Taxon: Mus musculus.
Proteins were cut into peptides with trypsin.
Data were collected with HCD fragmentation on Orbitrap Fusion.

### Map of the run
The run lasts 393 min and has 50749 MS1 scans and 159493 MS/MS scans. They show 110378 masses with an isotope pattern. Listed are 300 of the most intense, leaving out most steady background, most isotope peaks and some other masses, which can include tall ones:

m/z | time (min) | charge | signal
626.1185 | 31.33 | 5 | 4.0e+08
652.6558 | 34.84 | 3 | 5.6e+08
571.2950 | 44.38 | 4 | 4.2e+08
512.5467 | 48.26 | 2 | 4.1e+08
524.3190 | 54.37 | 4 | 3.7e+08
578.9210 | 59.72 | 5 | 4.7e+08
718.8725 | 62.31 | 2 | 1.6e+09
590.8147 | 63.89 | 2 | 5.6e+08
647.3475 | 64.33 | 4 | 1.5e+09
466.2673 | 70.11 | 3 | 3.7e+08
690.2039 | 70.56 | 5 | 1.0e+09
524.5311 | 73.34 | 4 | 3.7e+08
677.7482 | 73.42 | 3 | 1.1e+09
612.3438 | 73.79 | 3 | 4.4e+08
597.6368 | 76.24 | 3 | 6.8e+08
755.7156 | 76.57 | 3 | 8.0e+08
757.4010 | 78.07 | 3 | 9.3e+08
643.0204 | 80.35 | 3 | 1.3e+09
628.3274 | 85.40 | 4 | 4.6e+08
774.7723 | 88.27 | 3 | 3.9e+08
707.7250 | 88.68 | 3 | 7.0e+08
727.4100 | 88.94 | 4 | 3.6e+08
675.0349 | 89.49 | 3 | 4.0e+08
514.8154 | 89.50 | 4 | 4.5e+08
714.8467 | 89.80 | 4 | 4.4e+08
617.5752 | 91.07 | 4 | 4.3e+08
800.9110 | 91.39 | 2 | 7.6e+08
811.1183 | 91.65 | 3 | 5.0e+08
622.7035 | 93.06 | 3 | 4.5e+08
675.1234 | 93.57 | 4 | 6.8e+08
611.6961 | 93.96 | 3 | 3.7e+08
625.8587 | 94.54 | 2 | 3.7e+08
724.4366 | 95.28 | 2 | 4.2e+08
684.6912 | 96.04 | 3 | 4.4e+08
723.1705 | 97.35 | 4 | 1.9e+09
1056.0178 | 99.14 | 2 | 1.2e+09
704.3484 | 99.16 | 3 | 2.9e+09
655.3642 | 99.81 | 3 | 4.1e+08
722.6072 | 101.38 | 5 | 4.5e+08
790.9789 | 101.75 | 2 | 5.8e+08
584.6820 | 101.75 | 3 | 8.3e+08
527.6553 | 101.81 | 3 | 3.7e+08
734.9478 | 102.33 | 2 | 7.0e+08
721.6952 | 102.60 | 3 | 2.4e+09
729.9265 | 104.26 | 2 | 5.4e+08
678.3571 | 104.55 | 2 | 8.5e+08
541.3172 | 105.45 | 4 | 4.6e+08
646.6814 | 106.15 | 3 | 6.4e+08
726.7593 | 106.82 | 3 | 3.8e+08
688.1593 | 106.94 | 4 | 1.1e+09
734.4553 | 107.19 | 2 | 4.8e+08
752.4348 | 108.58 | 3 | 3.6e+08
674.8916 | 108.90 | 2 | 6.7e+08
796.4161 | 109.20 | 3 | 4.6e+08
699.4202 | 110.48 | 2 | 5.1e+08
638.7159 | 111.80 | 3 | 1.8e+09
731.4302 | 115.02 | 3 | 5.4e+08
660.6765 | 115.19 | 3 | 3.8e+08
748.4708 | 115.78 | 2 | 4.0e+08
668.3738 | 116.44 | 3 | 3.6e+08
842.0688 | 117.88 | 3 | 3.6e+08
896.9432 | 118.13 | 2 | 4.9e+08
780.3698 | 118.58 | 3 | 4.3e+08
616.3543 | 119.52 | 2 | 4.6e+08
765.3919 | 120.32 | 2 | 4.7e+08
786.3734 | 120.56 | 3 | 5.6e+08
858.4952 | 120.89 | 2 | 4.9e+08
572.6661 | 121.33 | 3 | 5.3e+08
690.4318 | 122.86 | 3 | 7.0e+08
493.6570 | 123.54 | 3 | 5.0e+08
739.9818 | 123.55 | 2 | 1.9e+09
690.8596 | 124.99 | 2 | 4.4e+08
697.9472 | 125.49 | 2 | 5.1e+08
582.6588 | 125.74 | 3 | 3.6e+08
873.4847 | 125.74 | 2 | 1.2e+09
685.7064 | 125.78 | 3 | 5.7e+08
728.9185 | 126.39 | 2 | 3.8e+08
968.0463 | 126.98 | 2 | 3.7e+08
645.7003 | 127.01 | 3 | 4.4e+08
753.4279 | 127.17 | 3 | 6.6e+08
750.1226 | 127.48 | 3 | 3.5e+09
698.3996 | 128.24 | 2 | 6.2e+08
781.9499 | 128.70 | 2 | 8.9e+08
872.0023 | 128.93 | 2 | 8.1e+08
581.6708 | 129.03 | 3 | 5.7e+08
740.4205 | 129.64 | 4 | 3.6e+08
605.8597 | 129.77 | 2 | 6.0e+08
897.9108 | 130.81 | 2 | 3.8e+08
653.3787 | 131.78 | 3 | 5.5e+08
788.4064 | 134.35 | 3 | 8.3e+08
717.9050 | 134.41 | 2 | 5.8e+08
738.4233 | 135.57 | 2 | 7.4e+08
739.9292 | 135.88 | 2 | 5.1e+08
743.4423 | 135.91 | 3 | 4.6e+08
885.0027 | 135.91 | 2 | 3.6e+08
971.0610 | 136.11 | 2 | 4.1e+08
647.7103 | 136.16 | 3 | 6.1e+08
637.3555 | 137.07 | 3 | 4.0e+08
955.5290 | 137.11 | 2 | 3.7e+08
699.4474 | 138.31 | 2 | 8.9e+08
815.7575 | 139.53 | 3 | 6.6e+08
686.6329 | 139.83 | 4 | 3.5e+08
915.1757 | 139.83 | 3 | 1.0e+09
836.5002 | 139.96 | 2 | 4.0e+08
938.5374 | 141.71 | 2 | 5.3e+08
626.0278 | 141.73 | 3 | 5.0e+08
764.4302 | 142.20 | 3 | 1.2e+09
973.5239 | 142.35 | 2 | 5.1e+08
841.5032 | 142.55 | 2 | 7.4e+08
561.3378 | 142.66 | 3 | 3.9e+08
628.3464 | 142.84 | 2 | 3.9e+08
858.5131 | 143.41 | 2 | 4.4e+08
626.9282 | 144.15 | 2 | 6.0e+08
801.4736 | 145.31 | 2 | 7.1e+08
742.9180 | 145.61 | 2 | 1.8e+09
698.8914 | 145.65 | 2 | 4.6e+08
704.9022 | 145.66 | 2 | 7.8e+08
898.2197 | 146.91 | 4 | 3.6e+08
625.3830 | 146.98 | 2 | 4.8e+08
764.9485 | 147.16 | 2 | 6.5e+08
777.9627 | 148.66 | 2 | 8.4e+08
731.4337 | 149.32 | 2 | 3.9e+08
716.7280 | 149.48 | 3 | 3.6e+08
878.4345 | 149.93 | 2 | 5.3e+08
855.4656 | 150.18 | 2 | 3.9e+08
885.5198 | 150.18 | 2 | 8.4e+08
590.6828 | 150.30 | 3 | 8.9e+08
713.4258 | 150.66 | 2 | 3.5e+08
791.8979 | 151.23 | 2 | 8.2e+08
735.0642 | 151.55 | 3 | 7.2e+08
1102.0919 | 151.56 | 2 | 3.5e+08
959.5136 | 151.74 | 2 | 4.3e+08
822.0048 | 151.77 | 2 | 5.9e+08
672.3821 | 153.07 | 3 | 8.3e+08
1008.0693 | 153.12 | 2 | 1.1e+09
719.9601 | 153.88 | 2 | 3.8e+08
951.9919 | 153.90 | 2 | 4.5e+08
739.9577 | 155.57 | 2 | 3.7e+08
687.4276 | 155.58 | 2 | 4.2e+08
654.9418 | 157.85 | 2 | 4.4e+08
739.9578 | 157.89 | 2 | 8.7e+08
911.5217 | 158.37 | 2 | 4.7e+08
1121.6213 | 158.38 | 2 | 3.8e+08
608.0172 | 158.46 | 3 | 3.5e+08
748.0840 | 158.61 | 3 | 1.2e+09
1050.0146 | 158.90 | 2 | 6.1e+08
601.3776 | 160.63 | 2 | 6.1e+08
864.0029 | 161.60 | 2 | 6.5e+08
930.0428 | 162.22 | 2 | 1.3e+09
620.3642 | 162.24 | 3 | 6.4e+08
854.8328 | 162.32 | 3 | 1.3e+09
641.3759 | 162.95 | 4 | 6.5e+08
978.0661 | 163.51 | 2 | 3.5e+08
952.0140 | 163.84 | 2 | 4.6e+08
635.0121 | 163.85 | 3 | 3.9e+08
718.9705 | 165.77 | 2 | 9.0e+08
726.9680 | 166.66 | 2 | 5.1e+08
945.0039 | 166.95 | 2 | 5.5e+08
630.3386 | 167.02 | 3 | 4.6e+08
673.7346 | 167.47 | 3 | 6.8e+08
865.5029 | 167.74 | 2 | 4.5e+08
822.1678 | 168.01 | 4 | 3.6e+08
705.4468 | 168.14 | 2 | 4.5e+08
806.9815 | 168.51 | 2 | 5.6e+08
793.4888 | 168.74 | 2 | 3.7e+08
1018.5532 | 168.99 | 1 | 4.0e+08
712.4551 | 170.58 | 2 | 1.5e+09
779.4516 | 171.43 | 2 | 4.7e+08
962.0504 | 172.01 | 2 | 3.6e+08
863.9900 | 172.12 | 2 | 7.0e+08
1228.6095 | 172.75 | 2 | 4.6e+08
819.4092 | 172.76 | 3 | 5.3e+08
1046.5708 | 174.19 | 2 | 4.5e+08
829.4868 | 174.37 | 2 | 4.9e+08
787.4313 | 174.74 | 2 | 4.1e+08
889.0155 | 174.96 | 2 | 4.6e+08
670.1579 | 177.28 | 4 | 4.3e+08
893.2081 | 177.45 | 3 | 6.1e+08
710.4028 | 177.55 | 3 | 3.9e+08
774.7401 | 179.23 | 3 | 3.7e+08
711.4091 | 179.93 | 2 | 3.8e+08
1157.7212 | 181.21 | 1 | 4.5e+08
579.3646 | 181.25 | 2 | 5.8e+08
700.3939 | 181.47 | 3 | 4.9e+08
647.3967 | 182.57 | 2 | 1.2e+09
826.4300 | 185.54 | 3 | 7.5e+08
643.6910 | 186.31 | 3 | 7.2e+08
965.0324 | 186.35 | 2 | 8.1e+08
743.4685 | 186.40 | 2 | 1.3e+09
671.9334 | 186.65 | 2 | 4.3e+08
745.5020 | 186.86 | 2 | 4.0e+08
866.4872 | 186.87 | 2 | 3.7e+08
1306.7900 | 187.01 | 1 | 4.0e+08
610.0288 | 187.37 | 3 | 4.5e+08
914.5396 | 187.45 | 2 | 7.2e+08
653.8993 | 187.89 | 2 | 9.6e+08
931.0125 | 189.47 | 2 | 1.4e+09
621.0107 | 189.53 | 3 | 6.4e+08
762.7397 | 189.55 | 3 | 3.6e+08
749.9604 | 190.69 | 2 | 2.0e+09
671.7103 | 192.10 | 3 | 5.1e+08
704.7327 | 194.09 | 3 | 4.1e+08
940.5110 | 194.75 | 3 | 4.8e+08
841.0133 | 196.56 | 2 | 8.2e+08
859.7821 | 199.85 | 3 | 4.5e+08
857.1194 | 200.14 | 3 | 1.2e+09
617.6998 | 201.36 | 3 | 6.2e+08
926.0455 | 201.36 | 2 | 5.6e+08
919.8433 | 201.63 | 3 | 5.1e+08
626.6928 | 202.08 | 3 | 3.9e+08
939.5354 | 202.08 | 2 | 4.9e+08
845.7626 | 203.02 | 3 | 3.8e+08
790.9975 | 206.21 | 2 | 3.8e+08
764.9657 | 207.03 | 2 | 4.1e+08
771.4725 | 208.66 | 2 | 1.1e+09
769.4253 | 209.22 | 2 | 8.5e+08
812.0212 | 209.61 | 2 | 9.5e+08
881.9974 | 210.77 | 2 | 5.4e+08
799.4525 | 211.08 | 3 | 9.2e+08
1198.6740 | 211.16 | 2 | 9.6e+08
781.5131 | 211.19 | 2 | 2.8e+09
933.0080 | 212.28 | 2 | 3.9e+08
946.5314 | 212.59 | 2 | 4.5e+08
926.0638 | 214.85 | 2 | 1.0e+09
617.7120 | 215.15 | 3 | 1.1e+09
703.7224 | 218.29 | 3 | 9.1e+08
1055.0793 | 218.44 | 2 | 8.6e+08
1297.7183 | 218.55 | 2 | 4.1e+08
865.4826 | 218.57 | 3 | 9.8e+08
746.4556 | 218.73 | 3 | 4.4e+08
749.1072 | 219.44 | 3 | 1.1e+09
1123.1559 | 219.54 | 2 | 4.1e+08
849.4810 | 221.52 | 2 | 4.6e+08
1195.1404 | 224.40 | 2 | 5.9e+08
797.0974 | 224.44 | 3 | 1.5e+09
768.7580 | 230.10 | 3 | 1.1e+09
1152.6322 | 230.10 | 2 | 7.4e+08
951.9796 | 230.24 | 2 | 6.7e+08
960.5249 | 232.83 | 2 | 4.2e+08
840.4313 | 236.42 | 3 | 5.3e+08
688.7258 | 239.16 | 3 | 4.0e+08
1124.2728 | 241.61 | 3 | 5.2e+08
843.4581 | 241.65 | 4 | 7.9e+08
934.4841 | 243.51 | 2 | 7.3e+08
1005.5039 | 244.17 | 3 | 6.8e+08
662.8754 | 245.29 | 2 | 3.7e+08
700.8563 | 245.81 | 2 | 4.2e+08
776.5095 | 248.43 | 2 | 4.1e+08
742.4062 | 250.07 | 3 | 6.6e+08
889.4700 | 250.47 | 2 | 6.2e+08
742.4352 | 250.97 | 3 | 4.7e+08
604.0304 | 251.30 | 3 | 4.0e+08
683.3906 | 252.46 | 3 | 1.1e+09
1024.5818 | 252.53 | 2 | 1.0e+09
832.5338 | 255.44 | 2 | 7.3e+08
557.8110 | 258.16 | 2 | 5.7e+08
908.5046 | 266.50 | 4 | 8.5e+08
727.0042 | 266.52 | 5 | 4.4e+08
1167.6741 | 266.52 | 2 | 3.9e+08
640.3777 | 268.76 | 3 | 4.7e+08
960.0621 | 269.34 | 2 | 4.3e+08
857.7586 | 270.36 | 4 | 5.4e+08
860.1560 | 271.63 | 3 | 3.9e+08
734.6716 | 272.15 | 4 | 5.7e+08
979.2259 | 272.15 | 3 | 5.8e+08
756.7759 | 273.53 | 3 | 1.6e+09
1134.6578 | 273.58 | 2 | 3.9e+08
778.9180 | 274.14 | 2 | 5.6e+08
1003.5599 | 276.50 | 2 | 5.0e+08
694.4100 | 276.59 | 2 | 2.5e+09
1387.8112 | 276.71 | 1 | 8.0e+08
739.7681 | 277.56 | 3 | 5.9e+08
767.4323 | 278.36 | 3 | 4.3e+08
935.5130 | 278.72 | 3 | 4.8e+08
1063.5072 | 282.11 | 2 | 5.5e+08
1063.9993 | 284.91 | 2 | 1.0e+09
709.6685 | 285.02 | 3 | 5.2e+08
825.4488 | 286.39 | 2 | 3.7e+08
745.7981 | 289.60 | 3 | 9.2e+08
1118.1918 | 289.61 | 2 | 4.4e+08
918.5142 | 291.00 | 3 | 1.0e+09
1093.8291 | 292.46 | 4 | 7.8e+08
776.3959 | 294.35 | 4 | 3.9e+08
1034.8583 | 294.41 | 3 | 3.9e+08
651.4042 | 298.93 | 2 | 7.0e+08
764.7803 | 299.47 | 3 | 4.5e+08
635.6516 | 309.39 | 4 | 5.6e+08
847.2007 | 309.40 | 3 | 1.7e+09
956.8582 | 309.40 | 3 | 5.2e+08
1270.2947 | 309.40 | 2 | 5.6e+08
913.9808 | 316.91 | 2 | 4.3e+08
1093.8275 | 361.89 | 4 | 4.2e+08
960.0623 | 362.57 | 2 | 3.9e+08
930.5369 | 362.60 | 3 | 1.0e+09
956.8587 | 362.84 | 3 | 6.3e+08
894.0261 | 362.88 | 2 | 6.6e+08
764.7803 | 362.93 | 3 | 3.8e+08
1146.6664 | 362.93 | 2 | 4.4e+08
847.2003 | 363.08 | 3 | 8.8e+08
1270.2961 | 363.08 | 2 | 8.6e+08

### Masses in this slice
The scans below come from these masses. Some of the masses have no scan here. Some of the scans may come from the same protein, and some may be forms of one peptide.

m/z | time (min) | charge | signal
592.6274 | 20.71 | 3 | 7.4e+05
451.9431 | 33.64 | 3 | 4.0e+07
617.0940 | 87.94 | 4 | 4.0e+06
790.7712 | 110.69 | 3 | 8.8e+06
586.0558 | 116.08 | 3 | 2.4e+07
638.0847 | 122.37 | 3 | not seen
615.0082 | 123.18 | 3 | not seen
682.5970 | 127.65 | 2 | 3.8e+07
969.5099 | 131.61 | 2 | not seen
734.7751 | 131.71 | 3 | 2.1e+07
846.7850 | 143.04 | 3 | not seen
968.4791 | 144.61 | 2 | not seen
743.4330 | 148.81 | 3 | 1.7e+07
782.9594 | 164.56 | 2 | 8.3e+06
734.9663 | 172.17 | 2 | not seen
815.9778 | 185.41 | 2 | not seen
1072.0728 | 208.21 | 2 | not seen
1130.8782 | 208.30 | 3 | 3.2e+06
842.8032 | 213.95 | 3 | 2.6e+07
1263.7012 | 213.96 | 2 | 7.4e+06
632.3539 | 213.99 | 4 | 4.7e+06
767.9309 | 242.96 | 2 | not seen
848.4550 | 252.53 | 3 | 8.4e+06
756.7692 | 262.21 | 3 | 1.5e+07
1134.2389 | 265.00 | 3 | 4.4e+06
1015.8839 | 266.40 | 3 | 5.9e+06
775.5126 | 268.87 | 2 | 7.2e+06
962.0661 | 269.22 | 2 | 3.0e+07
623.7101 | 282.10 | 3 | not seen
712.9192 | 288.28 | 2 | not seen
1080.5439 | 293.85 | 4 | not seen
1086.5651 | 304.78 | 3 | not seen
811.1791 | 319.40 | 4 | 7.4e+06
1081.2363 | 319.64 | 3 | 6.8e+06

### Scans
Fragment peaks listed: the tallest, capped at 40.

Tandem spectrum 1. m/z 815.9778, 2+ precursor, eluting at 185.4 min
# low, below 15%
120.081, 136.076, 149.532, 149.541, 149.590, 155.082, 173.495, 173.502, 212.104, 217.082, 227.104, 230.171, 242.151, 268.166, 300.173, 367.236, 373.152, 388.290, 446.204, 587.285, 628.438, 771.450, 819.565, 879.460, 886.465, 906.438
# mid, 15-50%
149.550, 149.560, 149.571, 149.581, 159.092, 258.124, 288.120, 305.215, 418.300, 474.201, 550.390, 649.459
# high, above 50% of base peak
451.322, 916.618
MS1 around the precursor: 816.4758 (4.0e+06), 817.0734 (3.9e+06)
Labelled peaks:
| m/z | ion |
|---|---|
| 451.322 | y1 |
| 550.390 | y2 |
| 649.459 | y3 |
| 819.565 | y5 |
| 916.618 | y6 |
| 217.082 | b2 |
| 288.120 | b3 |
| 474.201 | b4 |
| 587.285 | b5 |
| 446.204 | a4 |
| 155.082 | int. PG |
| 242.151 | int. LQ |
| 258.124 | int. AW |
| 268.166 | int. PGI |
| 300.173 | int. WL |
| 367.236 | int. PGIV |
| 373.152 | int. DAW |
| 159.092 | immonium W |
| 305.215 | cleaved tag |
Best hit: TDAWLQPGIVVK(tmtpro) - secure

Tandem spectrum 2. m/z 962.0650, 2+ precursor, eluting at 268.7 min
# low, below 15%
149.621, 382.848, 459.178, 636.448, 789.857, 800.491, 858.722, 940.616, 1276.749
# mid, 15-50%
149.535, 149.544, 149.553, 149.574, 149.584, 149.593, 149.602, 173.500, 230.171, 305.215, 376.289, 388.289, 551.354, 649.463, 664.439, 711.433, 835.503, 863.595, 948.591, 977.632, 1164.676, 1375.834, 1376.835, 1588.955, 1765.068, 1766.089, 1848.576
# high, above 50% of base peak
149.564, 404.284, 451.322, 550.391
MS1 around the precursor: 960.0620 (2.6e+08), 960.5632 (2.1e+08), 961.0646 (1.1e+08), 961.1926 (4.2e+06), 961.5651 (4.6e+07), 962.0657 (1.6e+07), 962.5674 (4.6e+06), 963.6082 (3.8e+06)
Labelled peaks: none
Best hit: not identified

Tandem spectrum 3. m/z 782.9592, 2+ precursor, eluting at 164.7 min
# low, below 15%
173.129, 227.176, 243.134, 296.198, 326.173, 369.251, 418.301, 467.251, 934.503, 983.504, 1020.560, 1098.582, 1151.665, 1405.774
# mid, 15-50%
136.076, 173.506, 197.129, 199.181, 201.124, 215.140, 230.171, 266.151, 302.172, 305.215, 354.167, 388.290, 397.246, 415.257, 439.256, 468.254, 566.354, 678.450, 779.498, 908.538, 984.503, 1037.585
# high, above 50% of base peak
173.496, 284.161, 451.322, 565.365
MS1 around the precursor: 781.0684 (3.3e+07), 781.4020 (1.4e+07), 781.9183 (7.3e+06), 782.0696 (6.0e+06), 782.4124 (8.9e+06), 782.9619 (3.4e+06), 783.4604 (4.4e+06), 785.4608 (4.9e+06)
Labelled peaks:
| m/z | ion |
|---|---|
| 451.322 | y1 |
| 565.365 | y2 |
| 678.450 | y3 |
| 779.498 | y4 |
| 908.538 | y5 |
| 1037.585 | y6 |
| 215.140 | b2 |
| 302.172 | b3 |
| 415.257 | b4 |
| 1020.560 | y6-NH3 |
| 197.129 | b2-H2O |
| 284.161 | b3-H2O |
| 397.246 | b4-H2O |
| 173.129 | int. SL-CO |
| 199.181 | int. LL-CO |
| 201.124 | int. SL |
| 227.176 | int. LL |
| 243.134 | int. LE |
| 305.215 | cleaved tag |
Best hit: LTSLLEETLNK(tmtpro) - secure

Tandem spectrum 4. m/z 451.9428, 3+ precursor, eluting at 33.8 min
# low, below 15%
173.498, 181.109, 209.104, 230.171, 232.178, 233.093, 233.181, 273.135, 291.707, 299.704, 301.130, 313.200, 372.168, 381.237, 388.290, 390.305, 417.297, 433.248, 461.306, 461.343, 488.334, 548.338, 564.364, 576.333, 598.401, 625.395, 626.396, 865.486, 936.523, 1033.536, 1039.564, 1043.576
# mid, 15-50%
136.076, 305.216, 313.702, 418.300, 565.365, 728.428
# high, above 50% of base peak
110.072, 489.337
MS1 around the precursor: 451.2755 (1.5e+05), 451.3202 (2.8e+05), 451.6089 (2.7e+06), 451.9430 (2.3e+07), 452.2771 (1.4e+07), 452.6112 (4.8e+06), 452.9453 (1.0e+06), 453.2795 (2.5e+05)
Labelled peaks: none
Best hit: unassigned

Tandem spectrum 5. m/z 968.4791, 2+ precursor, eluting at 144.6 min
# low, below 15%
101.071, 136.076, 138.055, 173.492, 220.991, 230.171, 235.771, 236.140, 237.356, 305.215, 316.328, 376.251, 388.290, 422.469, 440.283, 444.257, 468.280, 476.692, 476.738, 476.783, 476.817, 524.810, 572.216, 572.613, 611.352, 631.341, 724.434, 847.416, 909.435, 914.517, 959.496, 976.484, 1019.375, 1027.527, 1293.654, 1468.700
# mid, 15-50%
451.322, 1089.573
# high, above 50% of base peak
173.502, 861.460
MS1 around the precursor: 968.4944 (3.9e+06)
Labelled peaks:
| m/z | ion |
|---|---|
| 451.322 | y1 |
| 611.352 | y2 |
| 724.434 | y3 |
| 1027.527 | y6 |
| 468.280 | b1 |
| 631.341 | b2 |
| 909.435 | b4 |
| 440.283 | a1 |
| 136.076 | immonium Y |
| 305.215 | cleaved tag |
Best hit: (tmtpro)-YYYDGDMIC(cam)K(tmtpro) - secure

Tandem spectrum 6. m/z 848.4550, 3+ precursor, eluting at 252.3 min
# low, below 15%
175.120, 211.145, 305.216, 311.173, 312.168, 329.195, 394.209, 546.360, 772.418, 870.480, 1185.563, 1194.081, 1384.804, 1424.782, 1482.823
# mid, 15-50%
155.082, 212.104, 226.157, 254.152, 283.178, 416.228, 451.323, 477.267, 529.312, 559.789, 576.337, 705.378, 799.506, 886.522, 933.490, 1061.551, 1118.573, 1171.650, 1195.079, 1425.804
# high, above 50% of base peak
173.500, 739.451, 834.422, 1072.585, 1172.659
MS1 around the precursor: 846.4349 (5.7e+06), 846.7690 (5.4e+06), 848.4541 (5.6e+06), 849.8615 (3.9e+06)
Labelled peaks:
| m/z | ion |
|---|---|
| 175.120 | y1 |
| 329.195 | y3 |
| 416.228 | y4 |
| 529.312 | y5 |
| 739.451 | y7 |
| 886.522 | y8 |
| 1072.585 | y10 |
| 1171.650 | y11 |
| 477.267 | b2 |
| 576.337 | b3 |
| 705.378 | b4 |
| 834.422 | b5 |
| 933.490 | b6 |
| 1061.551 | b7 |
| 1118.573 | b8 |
| 312.168 | y3-NH3 |
| 155.082 | int. GP |
| 211.145 | int. PI |
| 212.104 | int. GPG |
| 254.152 | int. PGV |
| 311.173 | int. GPGV |
| 305.216 | cleaved tag |
| 1172.659 | y11 M+1 |
Best hit: (tmtpro)-GDVEEVQGPGVVGEFPIISPGR as its M+1 isotope - probable

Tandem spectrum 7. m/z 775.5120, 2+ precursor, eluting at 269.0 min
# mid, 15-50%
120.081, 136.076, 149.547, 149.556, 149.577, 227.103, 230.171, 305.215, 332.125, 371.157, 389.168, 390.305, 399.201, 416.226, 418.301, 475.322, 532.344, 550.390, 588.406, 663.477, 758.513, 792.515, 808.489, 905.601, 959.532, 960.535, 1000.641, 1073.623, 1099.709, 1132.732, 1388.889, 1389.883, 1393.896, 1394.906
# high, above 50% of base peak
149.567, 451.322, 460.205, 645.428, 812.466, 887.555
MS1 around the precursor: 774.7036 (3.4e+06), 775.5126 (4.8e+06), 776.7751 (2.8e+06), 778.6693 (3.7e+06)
Labelled peaks:
| m/z | ion |
|---|---|
| 451.322 | y1 |
| 550.390 | y2 |
| 663.477 | y3 |
| 792.515 | y4 |
| 905.601 | y5 |
| 1132.732 | y7 |
| 418.301 | b1 |
| 532.344 | b2 |
| 645.428 | b3 |
| 758.513 | b4 |
| 887.555 | b5 |
| 1000.641 | b6 |
| 1099.709 | b7 |
| 390.305 | a1 |
| 305.215 | cleaved tag |
Best hit: (tmtpro)-LNILEIVK(tmtpro) - secure

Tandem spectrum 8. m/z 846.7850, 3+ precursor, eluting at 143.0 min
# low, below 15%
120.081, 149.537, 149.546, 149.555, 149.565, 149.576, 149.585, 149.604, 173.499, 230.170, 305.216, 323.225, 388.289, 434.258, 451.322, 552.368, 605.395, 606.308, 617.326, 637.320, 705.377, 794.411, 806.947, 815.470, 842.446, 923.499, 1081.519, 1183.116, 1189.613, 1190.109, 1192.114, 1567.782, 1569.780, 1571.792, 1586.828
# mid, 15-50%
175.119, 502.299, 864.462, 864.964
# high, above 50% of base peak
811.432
Labelled peaks:
| m/z | ion |
|---|---|
| 175.119 | y1 |
| 502.299 | y4 |
| 617.326 | y5 |
| 811.432 | y7 |
| 434.258 | b1 |
| 606.308 | b3 |
| 705.377 | b4 |
| 1081.519 | b8 |
| 806.947 | b10^2 |
| 864.462 | b11^2 |
| 794.411 | y7-NH3 |
| 637.320 | int. PPDVLD |
| 305.216 | cleaved tag |
| 864.964 | b11^2 M+1 |
Best hit: (tmtpro)-EGDVTSGMVK(tmtpro)DPPDVLDR - secure

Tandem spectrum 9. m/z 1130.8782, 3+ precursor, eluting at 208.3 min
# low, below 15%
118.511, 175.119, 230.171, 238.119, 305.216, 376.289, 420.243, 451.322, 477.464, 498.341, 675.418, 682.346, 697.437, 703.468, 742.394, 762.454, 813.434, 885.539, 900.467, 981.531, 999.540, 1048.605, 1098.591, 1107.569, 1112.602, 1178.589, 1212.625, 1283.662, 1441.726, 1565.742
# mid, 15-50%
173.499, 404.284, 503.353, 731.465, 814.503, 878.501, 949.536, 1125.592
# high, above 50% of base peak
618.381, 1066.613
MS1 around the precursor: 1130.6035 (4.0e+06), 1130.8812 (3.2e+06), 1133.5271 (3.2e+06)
Labelled peaks:
| m/z | ion |
|---|---|
| 175.119 | y1 |
| 498.341 | y4 |
| 697.437 | y6 |
| 1125.592 | y10 |
| 1212.625 | y11 |
| 1283.662 | y12 |
| 1441.726 | y14 |
| 675.418 | b3 |
| 762.454 | b4 |
| 1107.569 | b7 |
| 1565.742 | b12 |
| 305.216 | cleaved tag |
Best hit: (tmtpro)-WALSTEDANASDPSAEGTASPESDAQPLIR - probable

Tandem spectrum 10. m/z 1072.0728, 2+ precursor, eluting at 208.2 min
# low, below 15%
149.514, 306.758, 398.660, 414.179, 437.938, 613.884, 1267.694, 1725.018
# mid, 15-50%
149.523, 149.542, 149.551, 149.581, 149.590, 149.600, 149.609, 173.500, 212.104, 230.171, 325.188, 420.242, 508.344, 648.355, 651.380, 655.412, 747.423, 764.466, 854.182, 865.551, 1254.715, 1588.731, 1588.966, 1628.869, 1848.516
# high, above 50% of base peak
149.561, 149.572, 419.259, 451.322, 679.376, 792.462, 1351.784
Labelled peaks:
| m/z | ion |
|---|---|
| 451.322 | y1 |
| 508.344 | y2 |
| 655.412 | y3 |
| 865.551 | y5 |
| 1267.694 | y9 |
| 420.242 | b1 |
| 648.355 | b3 |
| 747.423 | b4 |
Best hit: (tmtpro)-DLDVEGTDEPIFGK(tmtpro) - secure

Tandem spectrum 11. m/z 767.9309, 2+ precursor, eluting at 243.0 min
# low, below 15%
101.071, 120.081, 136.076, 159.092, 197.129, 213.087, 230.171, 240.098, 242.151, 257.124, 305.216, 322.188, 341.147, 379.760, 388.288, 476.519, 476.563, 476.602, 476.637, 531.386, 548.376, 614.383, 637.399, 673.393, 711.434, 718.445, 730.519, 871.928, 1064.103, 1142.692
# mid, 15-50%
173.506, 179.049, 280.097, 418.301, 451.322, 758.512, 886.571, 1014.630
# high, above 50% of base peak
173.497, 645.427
Labelled peaks:
| m/z | ion |
|---|---|
| 179.049 | y1 |
| 280.097 | y2 |
| 418.301 | b1 |
| 531.386 | b2 |
| 645.427 | b3 |
| 758.512 | b4 |
| 886.571 | b5 |
| 1014.630 | b6 |
| 1142.692 | b7 |
| 730.519 | a4 |
| 101.071 | immonium Q |
| 305.216 | cleaved tag |
Best hit: (tmtpro)-LLNIQQQLTC(cam) - secure

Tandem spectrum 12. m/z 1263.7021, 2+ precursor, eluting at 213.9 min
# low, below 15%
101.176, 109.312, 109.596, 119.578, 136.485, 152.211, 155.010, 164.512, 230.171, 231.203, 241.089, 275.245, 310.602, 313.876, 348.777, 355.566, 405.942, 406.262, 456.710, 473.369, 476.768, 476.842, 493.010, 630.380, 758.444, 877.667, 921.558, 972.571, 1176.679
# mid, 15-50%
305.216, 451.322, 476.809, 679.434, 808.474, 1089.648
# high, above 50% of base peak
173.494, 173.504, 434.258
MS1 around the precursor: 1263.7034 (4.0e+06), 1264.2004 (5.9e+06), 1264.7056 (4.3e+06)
Labelled peaks:
| m/z | ion |
|---|---|
| 451.322 | y1 |
| 679.434 | y3 |
| 808.474 | y4 |
| 921.558 | y5 |
| 1089.648 | y7 |
| 1176.679 | y8 |
| 434.258 | b1 |
| 630.380 | b3 |
| 758.444 | b4 |
| 972.571 | b6 |
| 406.262 | a1 |
| 305.216 | cleaved tag |
Best hit: (tmtpro)-EPVQTLYSQSPALELDK(tmtpro) - secure

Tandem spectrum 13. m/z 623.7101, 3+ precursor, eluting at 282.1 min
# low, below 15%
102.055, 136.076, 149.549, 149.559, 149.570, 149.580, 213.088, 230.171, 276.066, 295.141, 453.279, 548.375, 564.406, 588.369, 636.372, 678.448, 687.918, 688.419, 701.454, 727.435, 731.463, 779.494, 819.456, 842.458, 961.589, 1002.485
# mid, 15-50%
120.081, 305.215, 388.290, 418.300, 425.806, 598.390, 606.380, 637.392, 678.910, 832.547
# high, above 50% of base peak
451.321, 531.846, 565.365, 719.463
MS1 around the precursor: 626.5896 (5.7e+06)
Against scan 3, this peptide measures about 304.20 Da heavier. Recurring here: that scan's y1, y2, y3 and y4. Shifted by that mass: scan 3's b3 to 606.380, b4 to 719.463.
Labelled peaks:
| m/z | ion |
|---|---|
| 451.321 | y1 |
| 565.365 | y2 |
| 678.448 | y3 |
| 779.494 | y4 |
| 418.300 | b1 |
| 606.380 | b3 |
| 719.463 | b4 |
| 832.547 | b5 |
| 961.589 | b6 |
| 588.369 | b3-H2O |
| 701.454 | b4-H2O |
| 102.055 | immonium E |
| 305.215 | cleaved tag |
Best hit: (tmtpro)-LTSLLEETLNK(tmtpro) - secure

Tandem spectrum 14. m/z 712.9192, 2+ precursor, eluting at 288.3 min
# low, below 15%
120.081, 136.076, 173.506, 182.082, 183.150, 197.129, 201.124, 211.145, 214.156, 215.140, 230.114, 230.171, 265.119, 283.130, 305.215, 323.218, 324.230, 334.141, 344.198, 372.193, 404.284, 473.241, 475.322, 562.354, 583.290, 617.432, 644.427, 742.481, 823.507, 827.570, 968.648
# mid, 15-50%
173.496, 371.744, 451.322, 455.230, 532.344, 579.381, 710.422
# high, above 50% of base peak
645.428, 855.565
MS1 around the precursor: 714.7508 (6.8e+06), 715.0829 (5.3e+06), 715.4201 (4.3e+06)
Labelled peaks:
| m/z | ion |
|---|---|
| 182.082 | y1 |
| 283.130 | y2 |
| 404.284 | b1 |
| 475.322 | b2 |
| 532.344 | b3 |
| 645.428 | b4 |
| 742.481 | b5 |
| 855.565 | b6 |
| 968.648 | b7 |
| 265.119 | y2-H2O |
| 617.432 | a4 |
| 827.570 | a6 |
| 183.150 | int. LP-CO |
| 201.124 | int. IS |
| 211.145 | int. LP |
| 324.230 | int. LPL |
| 136.076 | immonium Y |
| 305.215 | cleaved tag |
Best hit: (tmtpro)-VAGLPLISSTY - secure

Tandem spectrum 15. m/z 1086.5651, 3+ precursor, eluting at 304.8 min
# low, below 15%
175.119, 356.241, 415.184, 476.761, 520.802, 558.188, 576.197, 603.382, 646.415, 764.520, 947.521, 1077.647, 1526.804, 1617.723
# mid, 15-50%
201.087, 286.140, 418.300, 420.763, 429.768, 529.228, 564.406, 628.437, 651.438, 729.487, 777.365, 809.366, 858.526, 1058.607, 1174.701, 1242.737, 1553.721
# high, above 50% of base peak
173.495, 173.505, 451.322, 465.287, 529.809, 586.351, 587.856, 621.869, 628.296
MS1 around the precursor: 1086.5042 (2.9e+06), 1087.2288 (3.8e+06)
Labelled peaks:
| m/z | ion |
|---|---|
| 175.119 | y1 |
| 1617.723 | y14 |
| 809.366 | y14^2 |
| 418.300 | b1 |
| 628.437 | b3 |
| 729.487 | b4 |
| 858.526 | b5 |
| 1058.607 | b7 |
| 1242.737 | b9 |
| 1553.721 | y14-CH4SO |
| 777.365 | y14-CH4SO^2 |
Best hit: (tmtpro)-LPLTEAELALIATPPEDSDM(ox)ASLQQQR - probable

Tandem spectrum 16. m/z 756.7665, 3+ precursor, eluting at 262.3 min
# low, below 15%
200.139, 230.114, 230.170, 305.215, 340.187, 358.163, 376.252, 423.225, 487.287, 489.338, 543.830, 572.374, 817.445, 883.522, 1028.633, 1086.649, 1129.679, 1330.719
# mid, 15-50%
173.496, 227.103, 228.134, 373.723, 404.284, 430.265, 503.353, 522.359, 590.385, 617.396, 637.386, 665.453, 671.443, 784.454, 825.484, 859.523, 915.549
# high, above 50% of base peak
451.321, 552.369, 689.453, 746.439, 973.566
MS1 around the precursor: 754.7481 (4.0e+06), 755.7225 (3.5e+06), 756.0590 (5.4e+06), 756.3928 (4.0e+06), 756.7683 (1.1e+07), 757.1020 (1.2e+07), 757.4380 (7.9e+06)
Labelled peaks:
| m/z | ion |
|---|---|
| 451.321 | y1 |
| 552.369 | y2 |
| 665.453 | y3 |
| 825.484 | y4 |
| 404.284 | b1 |
| 503.353 | b2 |
| 617.396 | b3 |
| 746.439 | b4 |
| 859.523 | b5 |
| 973.566 | b6 |
| 1086.649 | b7 |
| 1330.719 | b9 |
| 817.445 | y11-H2O^2 |
| 200.139 | int. IN-CO |
| 228.134 | int. IN |
| 358.163 | int. IED |
| 305.215 | cleaved tag |
Best hit: (tmtpro)-VVNEINIEDLC(cam)LTK(tmtpro) - secure
Probably co-isolated: (tmtpro)-ALTVPELTQQVFDAK(tmtpro) (3+), giving b2 489.338, y2 522.359, b3 590.385, y3 637.386, b4 689.453, y4 784.454, y5 883.522, b6 915.549, b7 1028.633, b8 1129.679

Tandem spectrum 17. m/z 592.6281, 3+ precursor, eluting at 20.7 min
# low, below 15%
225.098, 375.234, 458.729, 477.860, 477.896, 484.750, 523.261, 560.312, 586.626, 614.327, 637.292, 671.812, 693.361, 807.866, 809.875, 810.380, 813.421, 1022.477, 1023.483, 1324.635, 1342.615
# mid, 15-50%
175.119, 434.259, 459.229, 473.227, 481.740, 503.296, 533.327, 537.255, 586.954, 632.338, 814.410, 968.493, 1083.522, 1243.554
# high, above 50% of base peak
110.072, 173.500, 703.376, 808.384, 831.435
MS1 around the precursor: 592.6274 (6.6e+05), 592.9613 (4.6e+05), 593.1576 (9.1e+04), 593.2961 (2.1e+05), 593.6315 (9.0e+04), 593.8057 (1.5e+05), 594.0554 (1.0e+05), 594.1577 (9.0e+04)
Labelled peaks:
| m/z | ion |
|---|---|
| 175.119 | y1 |
| 375.234 | y3 |
| 503.296 | y4 |
| 632.338 | y5 |
| 703.376 | y6 |
| 831.435 | y7 |
| 968.493 | y8 |
| 484.750 | y8^2 |
| 1083.522 | y9 |
| 1243.554 | y10 |
| 1342.615 | y11 |
| 671.812 | y11^2 |
| 434.259 | b1 |
| 533.327 | b2 |
| 693.361 | b3 |
| 808.384 | b4 |
| 473.227 | b5^2 |
| 537.255 | b6^2 |
| 637.292 | b8^2 |
| 614.327 | y5-H2O |
| 813.421 | y7-H2O |
| 814.410 | y7-NH3 |
| 586.626 | precursor-H2O^3 |
| 586.954 | precursor-NH3^3 |
| 110.072 | immonium H |
Best hit: (tmtpro)-EVC(cam)DHQAEQLSR - secure

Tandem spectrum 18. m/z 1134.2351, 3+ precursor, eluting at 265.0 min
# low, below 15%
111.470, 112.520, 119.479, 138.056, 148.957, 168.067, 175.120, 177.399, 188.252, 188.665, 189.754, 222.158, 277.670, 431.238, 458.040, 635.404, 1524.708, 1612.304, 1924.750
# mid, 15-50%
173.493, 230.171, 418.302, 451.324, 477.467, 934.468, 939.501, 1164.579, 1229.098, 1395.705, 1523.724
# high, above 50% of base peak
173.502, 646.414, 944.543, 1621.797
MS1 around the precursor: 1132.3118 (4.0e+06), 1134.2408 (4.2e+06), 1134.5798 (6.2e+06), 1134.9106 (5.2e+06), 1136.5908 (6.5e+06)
Labelled peaks:
| m/z | ion |
|---|---|
| 175.120 | y1 |
| 431.238 | y3 |
| 1164.579 | y10 |
| 1523.724 | y13 |
| 1229.098 | y18^2 |
| 944.543 | b7 |
| 939.501 | b12^2 |
| 934.468 | int. PC(cam)EK(tmtpro)D |
Best hit: (tmtpro)-GSPGLLDPC(cam)EK(tmtpro)DPFDTLATMTDQQR - uncertain

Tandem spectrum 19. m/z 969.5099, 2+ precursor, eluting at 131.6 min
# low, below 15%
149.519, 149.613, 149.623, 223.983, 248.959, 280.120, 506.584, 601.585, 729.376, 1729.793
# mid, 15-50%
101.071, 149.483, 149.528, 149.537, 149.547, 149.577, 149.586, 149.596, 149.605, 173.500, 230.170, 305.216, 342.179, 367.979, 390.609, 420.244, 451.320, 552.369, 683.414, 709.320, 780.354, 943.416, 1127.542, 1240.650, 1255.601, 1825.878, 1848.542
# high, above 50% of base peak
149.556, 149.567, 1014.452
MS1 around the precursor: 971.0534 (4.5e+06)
Labelled peaks:
| m/z | ion |
|---|---|
| 451.320 | y1 |
| 552.369 | y2 |
| 683.414 | y3 |
| 420.244 | b1 |
| 709.320 | b3 |
| 780.354 | b4 |
| 943.416 | b5 |
| 1014.452 | b6 |
| 1127.542 | b7 |
| 1255.601 | b8 |
| 101.071 | immonium Q |
| 305.216 | cleaved tag |
Best hit: (tmtpro)-DC(cam)EAYALQMTK(tmtpro) - probable

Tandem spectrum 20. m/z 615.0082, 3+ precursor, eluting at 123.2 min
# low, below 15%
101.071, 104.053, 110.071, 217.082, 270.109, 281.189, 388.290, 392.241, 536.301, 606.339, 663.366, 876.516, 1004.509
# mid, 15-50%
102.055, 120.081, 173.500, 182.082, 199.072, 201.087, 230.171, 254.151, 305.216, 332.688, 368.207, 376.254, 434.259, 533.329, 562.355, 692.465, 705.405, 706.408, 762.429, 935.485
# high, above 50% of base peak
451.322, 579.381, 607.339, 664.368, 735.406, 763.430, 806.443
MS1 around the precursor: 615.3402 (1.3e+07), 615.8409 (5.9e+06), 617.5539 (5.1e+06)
Labelled peaks:
| m/z | ion |
|---|---|
| 451.322 | y1 |
| 579.381 | y2 |
| 692.465 | y3 |
| 434.259 | b1 |
| 533.329 | b2 |
| 664.368 | b3 |
| 735.406 | b4 |
| 806.443 | b5 |
| 935.485 | b6 |
| 562.355 | y2-NH3 |
| 1004.509 | b7-H2O |
| 199.072 | int. ES-H2O |
| 201.087 | int. AE |
| 217.082 | int. ES |
| 101.071 | immonium Q |
| 102.055 | immonium E |
| 104.053 | immonium M |
| 305.216 | cleaved tag |
Best hit: (tmtpro)-EVMAAESELQK(tmtpro) - secure

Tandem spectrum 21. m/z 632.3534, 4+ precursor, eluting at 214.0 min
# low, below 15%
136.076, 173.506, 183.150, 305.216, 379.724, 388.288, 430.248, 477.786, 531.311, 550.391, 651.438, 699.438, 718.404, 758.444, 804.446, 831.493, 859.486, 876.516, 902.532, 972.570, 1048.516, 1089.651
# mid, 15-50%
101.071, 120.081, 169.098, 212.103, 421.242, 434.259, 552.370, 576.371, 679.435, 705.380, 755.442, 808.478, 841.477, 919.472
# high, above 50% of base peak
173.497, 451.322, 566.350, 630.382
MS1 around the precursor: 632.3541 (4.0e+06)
The same neutral mass as scan 12, at another charge and at about the same time. Shared peaks include that scan's b1, b3, b4, b6, y1, y3, y4 and y7.
Labelled peaks:
| m/z | ion |
|---|---|
| 451.322 | y1 |
| 566.350 | y2 |
| 679.435 | y3 |
| 808.478 | y4 |
| 1089.651 | y7 |
| 434.259 | b1 |
| 531.311 | b2 |
| 630.382 | b3 |
| 758.444 | b4 |
| 859.486 | b5 |
| 972.570 | b6 |
| 841.477 | b5-H2O |
| 831.493 | a5 |
| 169.098 | int. PA |
| 101.071 | immonium Q |
| 136.076 | immonium Y |
| 305.216 | cleaved tag |
Best hit: (tmtpro)-EPVQTLYSQSPALELDK(tmtpro) - secure

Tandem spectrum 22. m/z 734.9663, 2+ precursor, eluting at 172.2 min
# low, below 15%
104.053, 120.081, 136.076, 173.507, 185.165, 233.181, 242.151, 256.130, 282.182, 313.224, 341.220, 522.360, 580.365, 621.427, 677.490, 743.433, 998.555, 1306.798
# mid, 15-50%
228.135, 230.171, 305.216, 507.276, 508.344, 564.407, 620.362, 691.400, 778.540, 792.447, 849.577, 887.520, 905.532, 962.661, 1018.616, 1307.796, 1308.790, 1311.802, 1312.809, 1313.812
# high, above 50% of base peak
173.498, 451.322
Labelled peaks:
| m/z | ion |
|---|---|
| 451.322 | y1 |
| 564.407 | y2 |
| 677.490 | y3 |
| 778.540 | y4 |
| 849.577 | y5 |
| 962.661 | y6 |
| 507.276 | b2 |
| 620.362 | b3 |
| 691.400 | b4 |
| 792.447 | b5 |
| 905.532 | b6 |
| 1018.616 | b7 |
| 887.520 | b6-H2O |
| 305.216 | cleaved tag |
Best hit: (tmtpro)-SDIATLLK(tmtpro) - secure

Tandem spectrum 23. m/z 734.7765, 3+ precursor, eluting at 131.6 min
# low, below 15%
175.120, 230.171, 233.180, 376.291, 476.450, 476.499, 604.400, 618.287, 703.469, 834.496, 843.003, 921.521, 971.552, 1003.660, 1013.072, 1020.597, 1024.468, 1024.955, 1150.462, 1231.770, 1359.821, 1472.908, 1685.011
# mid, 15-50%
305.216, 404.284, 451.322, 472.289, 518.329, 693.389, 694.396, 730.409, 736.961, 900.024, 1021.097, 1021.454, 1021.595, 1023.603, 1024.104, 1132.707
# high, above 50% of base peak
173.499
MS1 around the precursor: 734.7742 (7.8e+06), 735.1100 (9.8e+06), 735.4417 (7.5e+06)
Labelled peaks:
| m/z | ion |
|---|---|
| 175.120 | y1 |
| 472.289 | y4 |
| 1003.660 | y6 |
| 1132.707 | y7 |
| 1231.770 | y8 |
| 1359.821 | y9 |
| 1472.908 | y10 |
| 736.961 | y10^2 |
| 1685.011 | y12 |
| 843.003 | y12^2 |
| 900.024 | y13^2 |
| 404.284 | b1 |
| 518.329 | b2 |
| 730.409 | b4 |
| 971.552 | b6 |
| 834.496 | y12-NH3^2 |
| 376.291 | a1 |
| 305.216 | cleaved tag |
Best hit: (tmtpro)-VNPDLQVEVK(tmtpro)PSIR - secure

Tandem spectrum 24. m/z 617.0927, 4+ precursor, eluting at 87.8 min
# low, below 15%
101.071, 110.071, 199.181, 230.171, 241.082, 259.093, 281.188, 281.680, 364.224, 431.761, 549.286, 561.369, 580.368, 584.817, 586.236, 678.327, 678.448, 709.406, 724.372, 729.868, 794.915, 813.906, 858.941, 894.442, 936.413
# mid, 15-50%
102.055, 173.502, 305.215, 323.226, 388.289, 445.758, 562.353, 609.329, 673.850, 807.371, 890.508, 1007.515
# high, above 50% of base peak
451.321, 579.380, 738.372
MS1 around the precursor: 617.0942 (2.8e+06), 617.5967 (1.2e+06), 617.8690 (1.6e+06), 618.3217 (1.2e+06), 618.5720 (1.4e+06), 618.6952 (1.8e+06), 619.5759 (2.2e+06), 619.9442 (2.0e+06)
Labelled peaks:
| m/z | ion |
|---|---|
| 451.321 | y1 |
| 579.380 | y2 |
| 678.448 | y3 |
| 364.224 | b4^2 |
| 890.508 | b5 |
| 445.758 | b5^2 |
| 609.329 | b8^2 |
| 673.850 | b9^2 |
| 738.372 | b10^2 |
| 794.915 | b11^2 |
| 858.941 | b12^2 |
| 561.369 | y2-H2O |
| 562.353 | y2-NH3 |
| 281.680 | y2-NH3^2 |
| 241.082 | int. EE-H2O |
| 259.093 | int. EE |
| 586.236 | int. PTEEE |
| 101.071 | immonium Q |
| 102.055 | immonium E |
| 110.071 | immonium H |
| 305.215 | cleaved tag |
Best hit: (tmtpro)-HATIYPTEEELQAVQK(tmtpro) - secure

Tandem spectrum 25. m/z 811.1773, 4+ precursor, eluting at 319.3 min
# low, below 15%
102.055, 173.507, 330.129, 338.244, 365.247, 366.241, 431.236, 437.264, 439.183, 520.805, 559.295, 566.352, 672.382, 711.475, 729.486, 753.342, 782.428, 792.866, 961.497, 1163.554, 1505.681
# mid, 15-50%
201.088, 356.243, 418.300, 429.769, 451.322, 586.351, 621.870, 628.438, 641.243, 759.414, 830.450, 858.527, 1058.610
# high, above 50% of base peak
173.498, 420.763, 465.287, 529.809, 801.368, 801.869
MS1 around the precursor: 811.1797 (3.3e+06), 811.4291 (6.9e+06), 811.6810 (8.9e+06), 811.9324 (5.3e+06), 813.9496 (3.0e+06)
Compared with scan 15, this peptide measures about 15.99 Da lighter. The peaks in common include scan 15's b1, b3, b4, b5 and b7. Moved by the same mass, divided by the ion's charge: scan 15's y14^2 to 801.368.
Labelled peaks:
| m/z | ion |
|---|---|
| 431.236 | y3 |
| 559.295 | y4 |
| 672.382 | y5 |
| 759.414 | y6 |
| 830.450 | y7 |
| 961.497 | y8 |
| 1163.554 | y10 |
| 801.368 | y14^2 |
| 418.300 | b1 |
| 628.438 | b3 |
| 729.486 | b4 |
| 858.527 | b5 |
| 1058.610 | b7 |
| 711.475 | b4-H2O |
| 330.129 | int. EAE |
| 439.183 | int. PPED |
| 641.243 | int. PPEDSD |
| 102.055 | immonium E |
| 801.869 | y14^2 M+1 |
Best hit: (tmtpro)-LPLTEAELALIATPPEDSDMASLQQQR - secure

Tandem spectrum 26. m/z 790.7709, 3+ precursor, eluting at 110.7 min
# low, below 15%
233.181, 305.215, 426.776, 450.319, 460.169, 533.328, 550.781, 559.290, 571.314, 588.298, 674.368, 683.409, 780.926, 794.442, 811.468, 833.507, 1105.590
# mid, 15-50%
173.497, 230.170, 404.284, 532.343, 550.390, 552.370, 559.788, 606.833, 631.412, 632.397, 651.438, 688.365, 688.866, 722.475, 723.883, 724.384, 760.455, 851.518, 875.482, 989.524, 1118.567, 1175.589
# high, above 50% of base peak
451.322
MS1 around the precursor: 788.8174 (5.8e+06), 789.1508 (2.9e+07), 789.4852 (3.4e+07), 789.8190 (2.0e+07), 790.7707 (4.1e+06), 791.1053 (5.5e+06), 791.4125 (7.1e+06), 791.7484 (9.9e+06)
Against scan 19, the neutral mass is about 432.29 Da heavier. The peaks in common include that scan's y1, y2 and y3.
Labelled peaks:
| m/z | ion |
|---|---|
| 451.322 | y1 |
| 552.370 | y2 |
| 683.409 | y3 |
| 811.468 | y4 |
| 426.776 | b2^2 |
| 571.314 | b4^2 |
| 606.833 | b5^2 |
| 688.365 | b6^2 |
| 723.883 | b7^2 |
| 794.442 | y4-NH3 |
| 305.215 | cleaved tag |
| 688.866 | b6^2 M+1 |
| 724.384 | b7^2 M+1 |
Best hit: (tmtpro)-K(tmtpro)DC(cam)EAYALQMTK(tmtpro) - secure

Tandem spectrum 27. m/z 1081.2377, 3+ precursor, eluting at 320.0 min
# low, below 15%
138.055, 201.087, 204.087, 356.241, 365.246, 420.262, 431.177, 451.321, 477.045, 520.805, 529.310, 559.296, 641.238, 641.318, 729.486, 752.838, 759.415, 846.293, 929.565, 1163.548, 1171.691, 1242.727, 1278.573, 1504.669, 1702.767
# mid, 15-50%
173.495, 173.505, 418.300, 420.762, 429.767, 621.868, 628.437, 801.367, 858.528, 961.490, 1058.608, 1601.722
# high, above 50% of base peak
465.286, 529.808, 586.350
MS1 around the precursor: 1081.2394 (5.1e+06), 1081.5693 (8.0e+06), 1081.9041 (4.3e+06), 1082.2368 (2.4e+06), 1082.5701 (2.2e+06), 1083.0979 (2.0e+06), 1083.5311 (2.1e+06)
The same neutral mass as scan 25, in a different charge state. Recurring here: that scan's b4, b5, b7, y4, y6, y8, y10 and y14^2.
Labelled peaks:
| m/z | ion |
|---|---|
| 559.296 | y4 |
| 759.415 | y6 |
| 961.490 | y8 |
| 1163.548 | y10 |
| 1278.573 | y11 |
| 1504.669 | y13 |
| 752.838 | y13^2 |
| 1601.722 | y14 |
| 801.367 | y14^2 |
| 1702.767 | y15 |
| 418.300 | b1 |
| 628.437 | b3 |
| 729.486 | b4 |
| 858.528 | b5 |
| 929.565 | b6 |
| 1058.608 | b7 |
| 1171.691 | b8 |
| 1242.727 | b9 |
| 431.177 | int. TEAE |
| 641.238 | int. PPEDSD |
| 641.318 | int. PLTEAE |
Best hit: (tmtpro)-LPLTEAELALIATPPEDSDMASLQQQR - secure

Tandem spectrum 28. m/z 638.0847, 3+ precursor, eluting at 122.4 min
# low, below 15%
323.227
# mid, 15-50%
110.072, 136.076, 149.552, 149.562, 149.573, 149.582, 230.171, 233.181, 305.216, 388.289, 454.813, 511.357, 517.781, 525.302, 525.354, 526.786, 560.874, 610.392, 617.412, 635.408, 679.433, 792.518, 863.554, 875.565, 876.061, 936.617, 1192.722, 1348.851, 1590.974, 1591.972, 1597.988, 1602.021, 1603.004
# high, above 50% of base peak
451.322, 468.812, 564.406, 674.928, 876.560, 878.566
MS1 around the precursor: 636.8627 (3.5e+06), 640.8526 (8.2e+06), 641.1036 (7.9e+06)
Labelled peaks:
| m/z | ion |
|---|---|
| 451.322 | y1 |
| 564.406 | y2 |
| 679.433 | y3 |
| 792.518 | y4 |
| 863.554 | y5 |
| 936.617 | b3 |
| 468.812 | b3^2 |
| 525.354 | b4^2 |
| 560.874 | b5^2 |
| 617.412 | b6^2 |
| 1348.851 | b7 |
| 674.928 | b7^2 |
| 305.216 | cleaved tag |
Best hit: (tmtpro)-K(tmtpro)AQIALDIK(tmtpro) - secure

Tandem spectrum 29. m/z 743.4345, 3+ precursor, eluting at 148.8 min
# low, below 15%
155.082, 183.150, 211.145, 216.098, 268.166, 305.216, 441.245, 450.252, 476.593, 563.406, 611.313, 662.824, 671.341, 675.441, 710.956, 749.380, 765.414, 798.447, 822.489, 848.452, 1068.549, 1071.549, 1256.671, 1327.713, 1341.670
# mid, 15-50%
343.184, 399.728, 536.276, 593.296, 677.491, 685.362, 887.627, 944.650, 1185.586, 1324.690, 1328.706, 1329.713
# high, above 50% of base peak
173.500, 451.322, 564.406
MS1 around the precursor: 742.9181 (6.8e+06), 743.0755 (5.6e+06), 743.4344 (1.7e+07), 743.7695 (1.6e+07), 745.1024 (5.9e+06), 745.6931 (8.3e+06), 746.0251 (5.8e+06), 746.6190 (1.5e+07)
Labelled peaks:
| m/z | ion |
|---|---|
| 451.322 | y1 |
| 564.406 | y2 |
| 677.491 | y3 |
| 887.627 | y5 |
| 944.650 | y6 |
| 685.362 | b3 |
| 343.184 | b3^2 |
| 798.447 | b4 |
| 399.728 | b4^2 |
| 450.252 | b5^2 |
| 1071.549 | b7 |
| 536.276 | b7^2 |
| 1185.586 | b8 |
| 593.296 | b8^2 |
| 1341.670 | b10 |
| 671.341 | b10^2 |
| 441.245 | b5-H2O^2 |
| 662.824 | b10-NH3^2 |
| 155.082 | int. GP |
| 183.150 | int. PL-CO |
| 211.145 | int. PL |
| 268.166 | int. GPL |
| 305.216 | cleaved tag |
Best hit: (tmtpro)-HNELTGDNVGPLILK(tmtpro) - secure

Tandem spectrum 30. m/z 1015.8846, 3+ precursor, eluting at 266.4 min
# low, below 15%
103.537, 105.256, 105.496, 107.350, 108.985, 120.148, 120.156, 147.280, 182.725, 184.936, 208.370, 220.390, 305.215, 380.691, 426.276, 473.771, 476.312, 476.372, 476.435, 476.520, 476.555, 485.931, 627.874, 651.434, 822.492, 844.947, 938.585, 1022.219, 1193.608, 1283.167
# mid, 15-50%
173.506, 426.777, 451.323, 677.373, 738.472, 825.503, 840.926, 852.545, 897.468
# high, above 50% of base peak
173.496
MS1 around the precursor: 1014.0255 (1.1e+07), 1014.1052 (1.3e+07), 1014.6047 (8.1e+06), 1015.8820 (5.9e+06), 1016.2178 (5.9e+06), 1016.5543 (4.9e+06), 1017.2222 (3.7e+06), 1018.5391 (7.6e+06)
Labelled peaks:
| m/z | ion |
|---|---|
| 451.323 | y1 |
| 651.434 | y3 |
| 738.472 | y4 |
| 825.503 | y5 |
| 938.585 | y6 |
| 852.545 | b2 |
| 426.777 | b2^2 |
| 677.373 | b7^2 |
| 840.926 | b10^2 |
| 897.468 | b11^2 |
| 305.215 | cleaved tag |
Best hit: (tmtpro)-K(tmtpro)DPTGMDPDDIWQLSSSLK(tmtpro) - secure

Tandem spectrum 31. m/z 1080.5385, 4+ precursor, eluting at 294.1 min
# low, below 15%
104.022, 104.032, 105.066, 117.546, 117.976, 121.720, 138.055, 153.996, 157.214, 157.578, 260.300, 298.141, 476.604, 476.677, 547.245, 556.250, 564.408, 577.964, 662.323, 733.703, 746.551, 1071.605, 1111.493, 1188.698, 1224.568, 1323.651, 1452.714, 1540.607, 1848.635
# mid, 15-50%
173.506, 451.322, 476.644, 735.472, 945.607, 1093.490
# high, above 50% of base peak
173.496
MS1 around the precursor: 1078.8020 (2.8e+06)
Labelled peaks:
| m/z | ion |
|---|---|
| 451.322 | y1 |
| 564.408 | y2 |
| 735.472 | y4 |
| 945.607 | y6 |
| 1188.698 | y8 |
| 1111.493 | b7 |
| 1224.568 | b8 |
| 1323.651 | b9 |
| 1093.490 | b7-H2O |
| 298.141 | int. PAE |
Best hit: (tmtpro)-AEC(cam)TEESIVEQTYTPAEC(cam)VSQAIDINEPIGNLK(tmtpro) as its M+2 isotope - uncertain; or (tmtpro)-AEC(cam)TEESIVEQTYTPAEC(cam)VSQ(deam)AIDINEPIGNLK(tmtpro) as its M+1 isotope - outside chance; or (tmtpro)-AEC(cam)TEESIVEQ(deam)TYTPAEC(cam)VSQAIDINEPIGNLK(tmtpro) as its M+1 isotope - outside chance
The extra dalton could be deamidation or an isotope peak.

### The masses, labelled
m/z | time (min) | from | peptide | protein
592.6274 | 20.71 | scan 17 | (tmtpro)-EVC(cam)DHQAEQLSR | Specc1
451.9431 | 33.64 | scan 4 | unassigned | -
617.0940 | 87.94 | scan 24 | (tmtpro)-HATIYPTEEELQAVQK(tmtpro) | Zfr
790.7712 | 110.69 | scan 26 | (tmtpro)-K(tmtpro)DC(cam)EAYALQMTK(tmtpro) | Mtrex
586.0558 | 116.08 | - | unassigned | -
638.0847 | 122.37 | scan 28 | (tmtpro)-K(tmtpro)AQIALDIK(tmtpro) | Mtrex
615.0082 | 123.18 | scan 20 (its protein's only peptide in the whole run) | (tmtpro)-EVMAAESELQK(tmtpro) | Dpcd (rests on one peptide)
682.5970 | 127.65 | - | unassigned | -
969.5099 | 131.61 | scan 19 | (tmtpro)-DC(cam)EAYALQMTK(tmtpro) | Mtrex
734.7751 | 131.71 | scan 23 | (tmtpro)-VNPDLQVEVK(tmtpro)PSIR | Zfr
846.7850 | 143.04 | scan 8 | (tmtpro)-EGDVTSGMVK(tmtpro)DPPDVLDR | Zfr
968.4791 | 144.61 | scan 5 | (tmtpro)-YYYDGDMIC(cam)K(tmtpro) | Gabpa
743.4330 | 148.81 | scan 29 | (tmtpro)-HNELTGDNVGPLILK(tmtpro) | Cisd2
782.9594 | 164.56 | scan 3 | LTSLLEETLNK(tmtpro) | Nrbp1
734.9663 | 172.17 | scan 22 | (tmtpro)-SDIATLLK(tmtpro) | Usp15
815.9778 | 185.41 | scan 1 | TDAWLQPGIVVK(tmtpro) | Kin
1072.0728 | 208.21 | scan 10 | (tmtpro)-DLDVEGTDEPIFGK(tmtpro) | Mtrex
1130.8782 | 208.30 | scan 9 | (tmtpro)-WALSTEDANASDPSAEGTASPESDAQPLIR | Specc1
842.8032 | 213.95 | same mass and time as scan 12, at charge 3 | (tmtpro)-EPVQTLYSQSPALELDK(tmtpro) | Nrbp1
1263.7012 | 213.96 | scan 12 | (tmtpro)-EPVQTLYSQSPALELDK(tmtpro) | Nrbp1
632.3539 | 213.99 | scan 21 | (tmtpro)-EPVQTLYSQSPALELDK(tmtpro) | Nrbp1
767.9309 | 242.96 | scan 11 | (tmtpro)-LLNIQQQLTC(cam) | Specc1
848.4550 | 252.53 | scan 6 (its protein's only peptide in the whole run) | (tmtpro)-GDVEEVQGPGVVGEFPIISPGR as its M+1 isotope | Fbxo3 (rests on one peptide)
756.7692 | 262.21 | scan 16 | (tmtpro)-VVNEINIEDLC(cam)LTK(tmtpro) | Cisd2
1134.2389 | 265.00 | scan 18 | (tmtpro)-GSPGLLDPC(cam)EK(tmtpro)DPFDTLATMTDQQR (uncertain) | Zfr, if the peptide is right
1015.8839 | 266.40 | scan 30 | (tmtpro)-K(tmtpro)DPTGMDPDDIWQLSSSLK(tmtpro) | Spcs2
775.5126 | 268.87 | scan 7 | (tmtpro)-LNILEIVK(tmtpro) | Gabpa
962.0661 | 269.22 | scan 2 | unassigned | -
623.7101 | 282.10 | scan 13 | (tmtpro)-LTSLLEETLNK(tmtpro) | Nrbp1
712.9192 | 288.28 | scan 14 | (tmtpro)-VAGLPLISSTY | Plin3
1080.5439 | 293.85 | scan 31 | (tmtpro)-AEC(cam)TEESIVEQTYTPAEC(cam)VSQAIDINEPIGNLK(tmtpro) as its M+2 isotope (uncertain) | Gabpa
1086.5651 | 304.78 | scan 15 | (tmtpro)-LPLTEAELALIATPPEDSDM(ox)ASLQQQR | Plin3
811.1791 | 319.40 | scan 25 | (tmtpro)-LPLTEAELALIATPPEDSDMASLQQQR | Plin3
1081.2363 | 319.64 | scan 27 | (tmtpro)-LPLTEAELALIATPPEDSDMASLQQQR | Plin3

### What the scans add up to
- Scans 3, 12, 13 and 21: 2 peptides of Nuclear receptor-binding protein (Nrbp1, Q99J45). These scans cover residues 376-392 and 507-517 of its 535 residues.
- Scans 5, 7 and 31: 3 peptides of GA-binding protein alpha chain (Gabpa, Q00422). These scans cover residues 20-52, 108-115 and 380-389 of its 454 residues.
- Scans 8, 23 and 24: 3 peptides of Zinc finger RNA-binding protein (Zfr, O88532). These scans cover residues 614-627, 731-746 and 879-896 of its 1074 residues. Scan 18 may belong here too.
- Scans 9, 11 and 17: 3 peptides of Cytospin-B (Specc1, Q5SXY1). These scans cover residues 197-226, 483-492 and 631-642 of its 1067 residues.
- Scans 10, 19, 26 and 28: 4 peptides of Exosome RNA helicase MTR4 (Mtrex, Q9CZU3). These scans cover residues 63-76, 395-406 and 823-831 of its 1040 residues.
- Scans 14, 15, 25 and 27: 2 peptides of Perilipin-3 (Plin3, Q9DBG5). These scans cover residues 29-39 and 208-234 of its 437 residues.
- Scans 16 and 29: 2 peptides of CDGSH iron-sulfur domain-containing protein 2 (Cisd2, Q9CQB5). These scans cover residues 82-95 and 117-131 of its 135 residues.